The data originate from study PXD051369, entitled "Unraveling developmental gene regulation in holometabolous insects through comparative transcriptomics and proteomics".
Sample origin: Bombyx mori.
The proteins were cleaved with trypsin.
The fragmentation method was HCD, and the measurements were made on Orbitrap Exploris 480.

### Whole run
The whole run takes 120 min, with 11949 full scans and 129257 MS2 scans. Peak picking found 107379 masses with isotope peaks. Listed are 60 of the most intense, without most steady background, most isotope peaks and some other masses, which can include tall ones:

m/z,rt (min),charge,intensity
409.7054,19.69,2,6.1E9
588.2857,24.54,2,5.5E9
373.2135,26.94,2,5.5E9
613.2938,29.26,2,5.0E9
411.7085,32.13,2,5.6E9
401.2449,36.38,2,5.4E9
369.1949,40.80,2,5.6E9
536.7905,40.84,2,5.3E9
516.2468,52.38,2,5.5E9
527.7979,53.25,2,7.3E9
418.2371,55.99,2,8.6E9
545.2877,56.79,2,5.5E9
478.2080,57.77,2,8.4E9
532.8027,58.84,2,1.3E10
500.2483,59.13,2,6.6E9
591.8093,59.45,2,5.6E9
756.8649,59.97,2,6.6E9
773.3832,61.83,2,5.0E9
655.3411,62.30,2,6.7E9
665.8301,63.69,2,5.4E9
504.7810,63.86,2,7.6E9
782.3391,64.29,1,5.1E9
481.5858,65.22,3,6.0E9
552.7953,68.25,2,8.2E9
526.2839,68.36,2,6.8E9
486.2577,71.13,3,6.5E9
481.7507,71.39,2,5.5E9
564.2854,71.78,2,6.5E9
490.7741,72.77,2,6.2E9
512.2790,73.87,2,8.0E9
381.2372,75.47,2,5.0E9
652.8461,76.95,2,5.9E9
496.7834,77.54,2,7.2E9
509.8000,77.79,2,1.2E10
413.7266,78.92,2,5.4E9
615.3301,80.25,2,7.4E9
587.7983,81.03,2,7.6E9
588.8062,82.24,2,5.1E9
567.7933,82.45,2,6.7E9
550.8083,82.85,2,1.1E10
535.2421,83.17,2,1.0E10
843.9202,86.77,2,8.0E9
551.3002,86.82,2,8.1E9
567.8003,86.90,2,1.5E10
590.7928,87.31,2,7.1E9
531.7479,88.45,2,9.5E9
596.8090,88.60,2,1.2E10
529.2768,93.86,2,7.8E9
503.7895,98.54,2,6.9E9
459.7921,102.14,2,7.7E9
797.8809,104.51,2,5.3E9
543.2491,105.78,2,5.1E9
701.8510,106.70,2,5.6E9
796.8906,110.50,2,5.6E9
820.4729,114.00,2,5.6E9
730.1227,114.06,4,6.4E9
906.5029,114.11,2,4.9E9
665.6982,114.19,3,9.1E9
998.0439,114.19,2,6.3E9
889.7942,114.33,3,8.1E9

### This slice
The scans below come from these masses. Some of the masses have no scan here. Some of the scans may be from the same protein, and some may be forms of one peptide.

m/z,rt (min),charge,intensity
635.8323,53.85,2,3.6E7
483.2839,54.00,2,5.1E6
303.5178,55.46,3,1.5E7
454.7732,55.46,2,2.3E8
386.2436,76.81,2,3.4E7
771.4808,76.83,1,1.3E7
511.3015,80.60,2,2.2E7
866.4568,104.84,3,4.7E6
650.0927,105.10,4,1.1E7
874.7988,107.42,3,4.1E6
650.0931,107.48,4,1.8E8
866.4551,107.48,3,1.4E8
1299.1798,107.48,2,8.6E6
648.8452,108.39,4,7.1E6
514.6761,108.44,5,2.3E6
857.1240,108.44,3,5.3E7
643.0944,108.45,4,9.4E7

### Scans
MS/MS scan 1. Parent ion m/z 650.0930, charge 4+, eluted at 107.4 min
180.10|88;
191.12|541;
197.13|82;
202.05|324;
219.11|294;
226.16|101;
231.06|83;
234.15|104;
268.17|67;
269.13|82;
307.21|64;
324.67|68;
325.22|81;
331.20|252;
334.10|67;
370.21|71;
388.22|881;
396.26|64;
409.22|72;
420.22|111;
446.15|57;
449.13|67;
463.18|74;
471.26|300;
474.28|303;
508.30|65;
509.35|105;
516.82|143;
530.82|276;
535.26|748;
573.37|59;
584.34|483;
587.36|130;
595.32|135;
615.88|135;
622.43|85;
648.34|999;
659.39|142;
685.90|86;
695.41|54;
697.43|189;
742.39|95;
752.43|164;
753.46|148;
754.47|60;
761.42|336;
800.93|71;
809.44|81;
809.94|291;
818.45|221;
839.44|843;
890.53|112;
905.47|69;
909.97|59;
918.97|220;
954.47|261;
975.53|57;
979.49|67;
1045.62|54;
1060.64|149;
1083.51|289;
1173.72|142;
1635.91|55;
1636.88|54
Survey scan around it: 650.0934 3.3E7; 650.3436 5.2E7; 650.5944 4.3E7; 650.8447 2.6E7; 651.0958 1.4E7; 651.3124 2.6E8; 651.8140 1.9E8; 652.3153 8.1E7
Annotation: 234.15 y2+, 331.20 y3+, 388.22 y4+, 535.26 y5+, 648.34 y6+, 324.67 y6++, 761.42 y7+, 979.49 y8+, 226.16 b2+, 325.22 b3+, 396.26 b4+, 509.35 b5+, 622.43 b6+, 890.53 b8+, 474.28 b9++, 1060.64 b10+, 530.82 b10++, 1173.72 b11+, 587.36 b11++, 615.88 b12++, 659.39 b13++, 752.43 b15++, 809.94 b16++, 918.97 b17++, 370.21 y4-H2O+, 471.26 y5-CH4SO+, 584.34 y6-CH4SO+, 697.43 y7-CH4SO+, 307.21 b3-H2O+, 685.90 b14-H2O++, 800.93 b16-H2O++, 909.97 b17-H2O++, 197.13 internal-PV, 231.06 internal-DD, 268.17 internal-PVA, 334.10 internal-DW(diox), 449.13 internal-DDW(diox)
Putative peptide: KPVALLMHGLLGSADDW(diox)LLM(ox)GPSK (confidence 90%)
Source protein: Egg-specific protein (693022, Q17219)

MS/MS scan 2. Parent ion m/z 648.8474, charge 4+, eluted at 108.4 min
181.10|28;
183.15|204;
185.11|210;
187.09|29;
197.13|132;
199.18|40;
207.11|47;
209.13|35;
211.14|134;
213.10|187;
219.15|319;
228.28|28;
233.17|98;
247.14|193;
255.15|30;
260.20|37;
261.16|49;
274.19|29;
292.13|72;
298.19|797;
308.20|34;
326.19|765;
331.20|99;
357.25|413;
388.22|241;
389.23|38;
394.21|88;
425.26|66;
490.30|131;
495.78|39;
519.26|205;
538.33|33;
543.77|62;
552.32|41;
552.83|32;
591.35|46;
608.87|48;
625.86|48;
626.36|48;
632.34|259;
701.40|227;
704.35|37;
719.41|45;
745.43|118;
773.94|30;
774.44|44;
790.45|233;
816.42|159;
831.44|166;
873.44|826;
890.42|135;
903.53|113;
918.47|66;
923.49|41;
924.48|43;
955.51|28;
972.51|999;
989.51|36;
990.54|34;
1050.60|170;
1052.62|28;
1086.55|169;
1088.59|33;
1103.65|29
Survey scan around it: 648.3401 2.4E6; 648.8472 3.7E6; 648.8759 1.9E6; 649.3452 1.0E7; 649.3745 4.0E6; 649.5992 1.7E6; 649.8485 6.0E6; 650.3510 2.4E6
Annotation: nothing assigned
Putative peptide: no reliable match

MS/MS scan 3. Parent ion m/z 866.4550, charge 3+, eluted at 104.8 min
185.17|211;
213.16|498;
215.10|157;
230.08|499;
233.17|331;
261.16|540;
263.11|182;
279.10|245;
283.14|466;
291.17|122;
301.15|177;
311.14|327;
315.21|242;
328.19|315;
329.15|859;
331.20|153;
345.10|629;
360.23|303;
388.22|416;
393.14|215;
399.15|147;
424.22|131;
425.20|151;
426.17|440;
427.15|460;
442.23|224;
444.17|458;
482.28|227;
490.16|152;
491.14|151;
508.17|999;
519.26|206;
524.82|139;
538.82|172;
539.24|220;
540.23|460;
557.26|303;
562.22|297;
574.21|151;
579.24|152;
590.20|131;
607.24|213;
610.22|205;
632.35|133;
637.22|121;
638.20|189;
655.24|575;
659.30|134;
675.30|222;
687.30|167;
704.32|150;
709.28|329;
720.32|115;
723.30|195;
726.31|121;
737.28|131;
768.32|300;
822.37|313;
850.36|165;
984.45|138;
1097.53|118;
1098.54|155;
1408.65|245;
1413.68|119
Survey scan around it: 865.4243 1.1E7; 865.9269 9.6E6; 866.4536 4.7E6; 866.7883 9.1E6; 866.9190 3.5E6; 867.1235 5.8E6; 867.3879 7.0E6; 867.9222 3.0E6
Annotation: 331.20 y3+, 388.22 y4+, 519.26 y5+, 632.35 y6+, 1408.65 y13+, 482.28 b9++, 538.82 b10++
Putative peptide: KPVALLM(ox)HGLLGSADDW(diox)LLMGPSK (confidence 30%); another sequence or form (confidence 70%)
Source protein: Egg-specific protein (693022, Q17219), if the peptide is right

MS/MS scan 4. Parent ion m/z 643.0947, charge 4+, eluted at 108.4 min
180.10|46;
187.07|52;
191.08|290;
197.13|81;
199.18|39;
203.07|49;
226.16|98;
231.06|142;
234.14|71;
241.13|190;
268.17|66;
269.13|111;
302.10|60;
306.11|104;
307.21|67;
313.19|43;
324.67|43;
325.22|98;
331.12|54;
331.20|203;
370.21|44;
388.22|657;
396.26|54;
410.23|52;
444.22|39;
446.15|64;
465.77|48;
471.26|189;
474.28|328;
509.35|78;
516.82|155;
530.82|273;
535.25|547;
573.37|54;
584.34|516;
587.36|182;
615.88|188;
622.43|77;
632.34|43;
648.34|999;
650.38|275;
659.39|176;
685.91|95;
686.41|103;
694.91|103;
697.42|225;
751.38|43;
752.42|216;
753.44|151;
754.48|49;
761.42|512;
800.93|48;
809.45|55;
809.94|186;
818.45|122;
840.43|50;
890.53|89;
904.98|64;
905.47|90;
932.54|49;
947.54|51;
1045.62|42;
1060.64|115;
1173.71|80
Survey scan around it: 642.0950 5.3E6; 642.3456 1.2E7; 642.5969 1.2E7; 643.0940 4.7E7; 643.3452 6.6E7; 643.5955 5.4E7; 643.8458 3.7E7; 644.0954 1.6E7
Against scan 1, the neutral mass is about 27.99 Da lighter. The peaks in common include scan 1's b16++, y2+, y3+, y4+, y5+, y6+, y6++ and y7+. Shifted by that mass, divided by the ion's charge: scan 1's b17++ to 904.98.
Annotation: 234.14 y2+, 331.20 y3+, 388.22 y4+, 535.25 y5+, 648.34 y6+, 324.67 y6++, 761.42 y7+, 840.43 y16++, 226.16 b2+, 325.22 b3+, 396.26 b4+, 509.35 b5+, 622.43 b6+, 890.53 b8+, 947.54 b9+, 474.28 b9++, 1060.64 b10+, 530.82 b10++, 1173.71 b11+, 587.36 b11++, 615.88 b12++, 659.39 b13++, 694.91 b14++, 752.42 b15++, 809.94 b16++, 904.98 b17++, 313.19 y3-H2O+, 370.21 y4-H2O+, 471.26 y5-CH4SO+, 584.34 y6-CH4SO+, 697.42 y7-CH4SO+, 307.21 b3-H2O+, 465.77 b9-NH3++, 650.38 b13-H2O++, 685.91 b14-H2O++, 800.93 b16-H2O++, 187.07 internal-AD, 197.13 internal-PV, 203.07 internal-DD-CO, 231.06 internal-DD, 268.17 internal-PVA, 302.10 internal-ADD, 306.11 internal-DW(kyn), 331.12 internal-GSAD, 686.41 b14-H2O++ isotope
Putative peptide: KPVALLMHGLLGSADDW(kyn)LLM(ox)GPSK (confidence 90%)
Source protein: Egg-specific protein (693022, Q17219)

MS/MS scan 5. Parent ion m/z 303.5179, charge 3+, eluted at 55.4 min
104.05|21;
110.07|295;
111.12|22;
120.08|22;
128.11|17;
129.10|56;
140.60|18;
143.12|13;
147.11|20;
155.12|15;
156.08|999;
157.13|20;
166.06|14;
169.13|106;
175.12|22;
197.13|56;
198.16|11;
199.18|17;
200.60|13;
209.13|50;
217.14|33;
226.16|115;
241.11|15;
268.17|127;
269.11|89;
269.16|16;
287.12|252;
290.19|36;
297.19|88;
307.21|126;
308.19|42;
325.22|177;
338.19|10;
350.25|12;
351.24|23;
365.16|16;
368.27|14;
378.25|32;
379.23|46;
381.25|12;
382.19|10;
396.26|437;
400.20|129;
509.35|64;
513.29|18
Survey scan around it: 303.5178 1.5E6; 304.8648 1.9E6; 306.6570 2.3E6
Against scan 4, this peptide measures about 1660.82 Da lighter. Shared peaks include that scan's b2+, b3+, b4+ and b5+.
Annotation: 156.08 y1+, 287.12 y2+, 400.20 y3+, 200.60 y3++, 513.29 y4+, 226.16 b2+, 325.22 b3+, 396.26 b4+, 509.35 b5+, 269.11 y2-H2O+, 382.19 y3-H2O+, 209.13 b2-NH3+, 307.21 b3-H2O+, 308.19 b3-NH3+, 378.25 b4-H2O+, 379.23 b4-NH3+, 198.16 a2+, 368.27 a4+, 169.13 internal-PV-CO, 197.13 internal-PV, 268.17 internal-PVA, 381.25 internal-PVAL, 104.05 immonium M, 110.07 immonium H
Putative peptide: KPVALLMH (confidence 99%)
Source protein: Egg-specific protein (693022, Q17219)

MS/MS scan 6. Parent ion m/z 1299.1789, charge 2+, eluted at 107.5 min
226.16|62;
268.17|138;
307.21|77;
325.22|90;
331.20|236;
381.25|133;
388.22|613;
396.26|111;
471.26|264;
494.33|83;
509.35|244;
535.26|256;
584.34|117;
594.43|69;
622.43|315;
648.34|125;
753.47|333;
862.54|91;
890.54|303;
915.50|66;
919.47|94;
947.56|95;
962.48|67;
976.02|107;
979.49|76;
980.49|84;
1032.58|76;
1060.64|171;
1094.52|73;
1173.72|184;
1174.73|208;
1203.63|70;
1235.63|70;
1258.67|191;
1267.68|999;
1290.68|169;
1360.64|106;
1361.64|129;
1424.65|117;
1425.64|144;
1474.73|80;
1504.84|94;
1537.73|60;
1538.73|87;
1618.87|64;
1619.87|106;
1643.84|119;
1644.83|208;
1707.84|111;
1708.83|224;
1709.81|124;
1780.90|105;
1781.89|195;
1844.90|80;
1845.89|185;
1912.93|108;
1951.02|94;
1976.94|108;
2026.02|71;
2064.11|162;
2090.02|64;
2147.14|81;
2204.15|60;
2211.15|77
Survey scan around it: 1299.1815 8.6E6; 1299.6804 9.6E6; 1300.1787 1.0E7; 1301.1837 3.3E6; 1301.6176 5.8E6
The same neutral mass as scan 1, at another charge and at about the same time. The peaks in common include that scan's b8+, b10+, b11+, y3+, y4+, y5+, y6+ and y8+.
Annotation: 331.20 y3+, 388.22 y4+, 535.26 y5+, 648.34 y6+, 979.49 y8+, 1094.52 y9+, 1424.65 y13+, 1537.73 y14+, 1707.84 y16+, 1844.90 y17+, 226.16 b2+, 325.22 b3+, 396.26 b4+, 509.35 b5+, 622.43 b6+, 753.47 b7+, 890.54 b8+, 947.56 b9+, 1060.64 b10+, 1173.72 b11+, 1618.87 b16+, 471.26 y5-CH4SO+, 584.34 y6-CH4SO+, 915.50 y8-CH4SO+, 962.48 y8-NH3+, 1360.64 y13-CH4SO+, 1643.84 y16-CH4SO+, 1780.90 y17-CH4SO+, 307.21 b3-H2O+, 594.43 a6+, 862.54 a8+, 1290.68 precursor-NH3++, 268.17 internal-PVA, 381.25 internal-PVAL, 494.33 internal-PVALL, 980.49 y8+ isotope, 1174.73 b11+ isotope, 1361.64 y13-CH4SO+ isotope, 1425.64 y13+ isotope, 1538.73 y14+ isotope, 1619.87 b16+ isotope, 1708.83 y16+ isotope
Putative peptide: KPVALLMHGLLGSADDW(diox)LLM(ox)GPSK (confidence 85%); another sequence or form (confidence 15%)
Source protein: Egg-specific protein (693022, Q17219)

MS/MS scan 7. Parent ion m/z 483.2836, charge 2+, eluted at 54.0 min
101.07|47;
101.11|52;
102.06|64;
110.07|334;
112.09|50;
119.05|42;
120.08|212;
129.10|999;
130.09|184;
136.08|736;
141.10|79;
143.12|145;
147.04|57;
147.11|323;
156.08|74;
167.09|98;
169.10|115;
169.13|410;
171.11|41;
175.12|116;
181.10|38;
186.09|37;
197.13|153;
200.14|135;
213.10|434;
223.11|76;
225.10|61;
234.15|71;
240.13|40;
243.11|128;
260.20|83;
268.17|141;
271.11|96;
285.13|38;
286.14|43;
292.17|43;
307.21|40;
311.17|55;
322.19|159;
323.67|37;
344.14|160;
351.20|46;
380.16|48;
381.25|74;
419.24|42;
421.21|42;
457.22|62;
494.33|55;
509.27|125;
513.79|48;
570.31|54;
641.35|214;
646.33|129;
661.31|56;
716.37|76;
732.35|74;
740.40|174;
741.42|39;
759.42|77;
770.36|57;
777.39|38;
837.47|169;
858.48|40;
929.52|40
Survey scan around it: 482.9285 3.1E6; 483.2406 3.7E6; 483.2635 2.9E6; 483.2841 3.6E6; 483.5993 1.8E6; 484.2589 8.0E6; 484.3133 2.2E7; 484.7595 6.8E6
Compared with scan 5, the neutral mass is about 57.02 Da heavier. Moved by the same mass: that scan's y1+ to 213.10 (y2+ here), y2+ to 344.14 (y3+ here), y3+ to 457.22 (y4+ here), y4+ to 570.31 (y5+ here).
Annotation: 213.10 y2+, 344.14 y3+, 457.22 y4+, 570.31 y5+, 641.35 y6+, 837.47 y8+, 419.24 y8++, 307.21 b3-H2O+, 101.11 a1+, 268.17 internal-PVA, 381.25 internal-PVAL, 494.33 internal-PVALL, 110.07 immonium H
Putative peptide: KPVALLMHG (confidence 99%)
Source protein: Egg-specific protein (693022, Q17219)

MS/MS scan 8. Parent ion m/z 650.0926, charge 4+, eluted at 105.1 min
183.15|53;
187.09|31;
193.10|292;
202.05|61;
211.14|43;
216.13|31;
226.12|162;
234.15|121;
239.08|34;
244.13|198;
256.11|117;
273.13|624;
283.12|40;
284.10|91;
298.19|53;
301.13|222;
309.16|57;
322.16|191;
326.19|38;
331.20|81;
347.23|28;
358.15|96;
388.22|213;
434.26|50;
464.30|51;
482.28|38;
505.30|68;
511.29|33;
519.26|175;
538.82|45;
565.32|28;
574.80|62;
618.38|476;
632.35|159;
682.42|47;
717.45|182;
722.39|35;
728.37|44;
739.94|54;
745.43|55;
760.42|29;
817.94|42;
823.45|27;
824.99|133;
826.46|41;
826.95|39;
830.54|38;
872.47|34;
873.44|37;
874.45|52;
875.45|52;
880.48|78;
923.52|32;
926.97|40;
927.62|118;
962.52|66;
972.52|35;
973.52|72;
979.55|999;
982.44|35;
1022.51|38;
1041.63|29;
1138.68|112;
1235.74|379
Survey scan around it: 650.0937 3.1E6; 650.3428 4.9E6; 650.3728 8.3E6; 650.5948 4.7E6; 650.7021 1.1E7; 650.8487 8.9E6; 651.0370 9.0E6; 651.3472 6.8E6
Annotation: 234.15 y2+, 331.20 y3+, 388.22 y4+, 519.26 y5+, 632.35 y6+, 745.43 y7+, 482.28 b9++, 538.82 b10++, 760.42 b15++, 817.94 b16++, 926.97 b17++, 216.13 y2-H2O+
Putative peptide: KPVALLM(ox)HGLLGSADDW(diox)LLMGPSK (confidence 35%); another sequence or form (confidence 65%)
Source protein: Egg-specific protein (693022, Q17219), if the peptide is right

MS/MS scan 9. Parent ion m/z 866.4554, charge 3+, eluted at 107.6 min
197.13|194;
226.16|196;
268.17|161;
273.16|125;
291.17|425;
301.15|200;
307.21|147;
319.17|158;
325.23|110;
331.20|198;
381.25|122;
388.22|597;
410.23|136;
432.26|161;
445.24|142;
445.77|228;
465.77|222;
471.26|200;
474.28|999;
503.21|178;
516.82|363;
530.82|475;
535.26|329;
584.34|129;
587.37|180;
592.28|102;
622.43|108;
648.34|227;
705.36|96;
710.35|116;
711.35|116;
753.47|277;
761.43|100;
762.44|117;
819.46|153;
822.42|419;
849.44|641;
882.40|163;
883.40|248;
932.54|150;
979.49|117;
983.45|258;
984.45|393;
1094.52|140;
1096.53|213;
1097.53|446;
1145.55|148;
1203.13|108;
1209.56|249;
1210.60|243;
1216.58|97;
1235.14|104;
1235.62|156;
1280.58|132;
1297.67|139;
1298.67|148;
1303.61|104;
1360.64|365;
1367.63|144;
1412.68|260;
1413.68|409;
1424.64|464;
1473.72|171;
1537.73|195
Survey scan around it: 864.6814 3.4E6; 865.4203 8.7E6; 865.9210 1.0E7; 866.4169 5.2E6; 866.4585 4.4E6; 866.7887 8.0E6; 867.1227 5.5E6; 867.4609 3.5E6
The same neutral mass as scan 6, at another charge and at about the same time. The peaks in common include that scan's y3+, y4+, y5+, y6+, y8+, y9+, y13+ and y14+.
Annotation: 331.20 y3+, 388.22 y4+, 535.26 y5+, 648.34 y6+, 761.43 y7+, 979.49 y8+, 1094.52 y9+, 1209.56 y10+, 1280.58 y11+, 1367.63 y12+, 1424.64 y13+, 1537.73 y14+, 1235.14 y23++, 226.16 b2+, 325.23 b3+, 622.43 b6+, 753.47 b7+, 445.77 b8++, 474.28 b9++, 530.82 b10++, 587.37 b11++, 471.26 y5-CH4SO+, 584.34 y6-CH4SO+, 1145.55 y10-CH4SO+, 1216.58 y11-CH4SO+, 1360.64 y13-CH4SO+, 1473.72 y14-CH4SO+, 1203.13 y23-CH4SO++, 307.21 b3-H2O+, 465.77 b9-NH3++, 197.13 internal-PV, 268.17 internal-PVA, 381.25 internal-PVAL, 445.24 internal-W(diox)LL, 592.28 internal-W(diox)LLM(ox)
Putative peptide: KPVALLMHGLLGSADDW(diox)LLM(ox)GPSK (confidence 90%)
Source protein: Egg-specific protein (693022, Q17219)

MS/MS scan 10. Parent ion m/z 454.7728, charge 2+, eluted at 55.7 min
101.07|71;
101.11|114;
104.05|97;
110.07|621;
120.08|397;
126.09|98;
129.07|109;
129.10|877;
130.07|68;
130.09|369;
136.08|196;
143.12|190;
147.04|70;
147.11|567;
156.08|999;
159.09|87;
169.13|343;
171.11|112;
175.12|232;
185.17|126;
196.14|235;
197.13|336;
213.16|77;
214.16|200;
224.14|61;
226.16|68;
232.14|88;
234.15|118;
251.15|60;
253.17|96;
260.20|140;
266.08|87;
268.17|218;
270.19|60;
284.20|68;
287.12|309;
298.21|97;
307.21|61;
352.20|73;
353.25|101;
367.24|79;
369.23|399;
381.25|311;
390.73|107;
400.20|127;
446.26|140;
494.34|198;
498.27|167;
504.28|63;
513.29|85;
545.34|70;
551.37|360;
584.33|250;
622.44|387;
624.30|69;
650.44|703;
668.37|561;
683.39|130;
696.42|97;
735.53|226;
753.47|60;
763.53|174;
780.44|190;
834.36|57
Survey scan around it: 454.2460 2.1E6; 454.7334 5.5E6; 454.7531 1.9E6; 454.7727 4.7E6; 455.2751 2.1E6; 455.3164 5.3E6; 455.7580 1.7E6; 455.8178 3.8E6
Same neutral mass as scan 5, in a different charge state and at about the same time. Shared peaks include that scan's b2+, y1+, y2+, y3+ and y4+.
Annotation: 156.08 y1+, 287.12 y2+, 400.20 y3+, 513.29 y4+, 584.33 y5+, 683.39 y6+, 780.44 y7+, 390.73 y7++, 226.16 b2+, 622.44 b6+, 753.47 b7+, 307.21 b3-H2O+, 101.11 a1+, 446.26 precursor-NH3++, 268.17 internal-PVA, 284.20 internal-VAL, 298.21 internal-ALL, 381.25 internal-PVAL, 494.34 internal-PVALL, 104.05 immonium M, 110.07 immonium H
Putative peptide: KPVALLMH (confidence 99%)
Source protein: Egg-specific protein (693022, Q17219)

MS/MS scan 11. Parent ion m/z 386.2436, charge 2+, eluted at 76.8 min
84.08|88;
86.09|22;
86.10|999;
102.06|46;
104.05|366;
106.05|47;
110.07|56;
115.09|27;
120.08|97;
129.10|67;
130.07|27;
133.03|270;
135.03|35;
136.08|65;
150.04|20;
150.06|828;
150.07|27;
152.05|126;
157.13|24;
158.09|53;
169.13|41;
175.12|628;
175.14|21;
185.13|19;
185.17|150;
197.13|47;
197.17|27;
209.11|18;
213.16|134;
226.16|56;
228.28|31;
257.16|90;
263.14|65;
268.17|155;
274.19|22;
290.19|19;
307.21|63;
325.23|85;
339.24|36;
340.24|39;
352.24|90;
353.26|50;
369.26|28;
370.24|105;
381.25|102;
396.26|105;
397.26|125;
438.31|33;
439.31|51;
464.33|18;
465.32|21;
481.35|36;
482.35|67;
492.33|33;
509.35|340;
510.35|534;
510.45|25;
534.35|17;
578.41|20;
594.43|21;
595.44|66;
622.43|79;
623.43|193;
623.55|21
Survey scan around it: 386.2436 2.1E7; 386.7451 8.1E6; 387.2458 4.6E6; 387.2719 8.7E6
Against scan 10, the neutral mass is about 137.06 Da lighter. Recurring here: scan 10's b2+ and b6+. Shifted by that mass: that scan's y2+ to 150.06 (y1+ here), y3+ to 263.14 (y2+ here).
Annotation: 150.06 y1+, 263.14 y2+, 226.16 b2+, 325.23 b3+, 396.26 b4+, 509.35 b5+, 622.43 b6+, 307.21 b3-H2O+, 481.35 a5+, 157.13 internal-AL-CO, 169.13 internal-PV-CO, 185.13 internal-AL, 197.13 internal-PV, 268.17 internal-PVA, 381.25 internal-PVAL, 84.08 immonium K-NH3, 86.10 immonium L/I, 104.05 immonium M
Putative peptide: KPVALLM (confidence 90%)
Source protein: Egg-specific protein (693022, Q17219)

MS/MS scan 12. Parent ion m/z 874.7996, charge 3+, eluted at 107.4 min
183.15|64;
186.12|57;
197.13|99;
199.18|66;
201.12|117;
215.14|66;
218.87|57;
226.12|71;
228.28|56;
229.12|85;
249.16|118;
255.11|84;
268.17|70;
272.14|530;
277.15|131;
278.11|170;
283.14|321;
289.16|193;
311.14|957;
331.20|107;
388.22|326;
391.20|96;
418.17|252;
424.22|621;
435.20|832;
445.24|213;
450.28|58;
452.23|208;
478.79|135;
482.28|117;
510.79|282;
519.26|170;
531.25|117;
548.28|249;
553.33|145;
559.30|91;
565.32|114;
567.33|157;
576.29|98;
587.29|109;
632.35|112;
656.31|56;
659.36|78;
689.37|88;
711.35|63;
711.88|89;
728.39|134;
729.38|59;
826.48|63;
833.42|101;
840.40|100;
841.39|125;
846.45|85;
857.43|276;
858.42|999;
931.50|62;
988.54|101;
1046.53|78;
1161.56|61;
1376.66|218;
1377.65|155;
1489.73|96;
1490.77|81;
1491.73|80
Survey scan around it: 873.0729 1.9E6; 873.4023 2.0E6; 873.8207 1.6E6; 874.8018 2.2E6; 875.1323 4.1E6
Annotation: 331.20 y3+, 388.22 y4+, 519.26 y5+, 632.35 y6+, 931.50 y8+, 1046.53 y9+, 1161.56 y10+, 1376.66 y13+, 1489.73 y14+, 826.48 b7+, 482.28 b8++, 510.79 b9++, 567.33 b10++, 846.45 b16++, 728.39 y7-NH3+
Putative peptide: K(cam)PVALLM(ox)HGLLGSADDWLLMGPSK (confidence 75%); (cam)-KPVALLM(ox)HGLLGSADDWLLMGPSK (confidence 10%); another sequence or form (confidence 15%)
Localization is not certain.
Source protein: Egg-specific protein (693022, Q17219)

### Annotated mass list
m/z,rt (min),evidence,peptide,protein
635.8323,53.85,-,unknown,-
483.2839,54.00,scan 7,KPVALLMHG,Egg-specific protein (Q17219)
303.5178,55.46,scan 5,KPVALLMH,Egg-specific protein (Q17219)
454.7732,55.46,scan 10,KPVALLMH,Egg-specific protein (Q17219)
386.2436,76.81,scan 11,KPVALLM,Egg-specific protein (Q17219)
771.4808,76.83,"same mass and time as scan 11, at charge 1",KPVALLM,Egg-specific protein (Q17219)
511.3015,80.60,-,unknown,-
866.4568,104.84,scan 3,KPVALLM(ox)HGLLGSADDW(diox)LLMGPSK (only a guess),"Egg-specific protein (Q17219), if the peptide is right"
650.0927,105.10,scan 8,KPVALLM(ox)HGLLGSADDW(diox)LLMGPSK (only a guess),"Egg-specific protein (Q17219), if the peptide is right"
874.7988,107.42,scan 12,K(cam)PVALLM(ox)HGLLGSADDWLLMGPSK (site uncertain),Egg-specific protein (Q17219)
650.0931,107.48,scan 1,KPVALLMHGLLGSADDW(diox)LLM(ox)GPSK,Egg-specific protein (Q17219)
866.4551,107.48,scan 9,KPVALLMHGLLGSADDW(diox)LLM(ox)GPSK,Egg-specific protein (Q17219)
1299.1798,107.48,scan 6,KPVALLMHGLLGSADDW(diox)LLM(ox)GPSK,Egg-specific protein (Q17219)
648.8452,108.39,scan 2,unknown,-
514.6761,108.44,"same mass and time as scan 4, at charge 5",KPVALLMHGLLGSADDW(kyn)LLM(ox)GPSK,Egg-specific protein (Q17219)
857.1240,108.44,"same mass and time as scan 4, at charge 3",KPVALLMHGLLGSADDW(kyn)LLM(ox)GPSK,Egg-specific protein (Q17219)
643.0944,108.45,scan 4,KPVALLMHGLLGSADDW(kyn)LLM(ox)GPSK,Egg-specific protein (Q17219)

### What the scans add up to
- Scans 1, 4, 5, 6, 7, 9, 10, 11 and 12: 4 peptides of Egg-specific protein (693022, Q17219). These scans cover residues 233-256 of its 559 residues. Scans 3 and 8 may belong here too.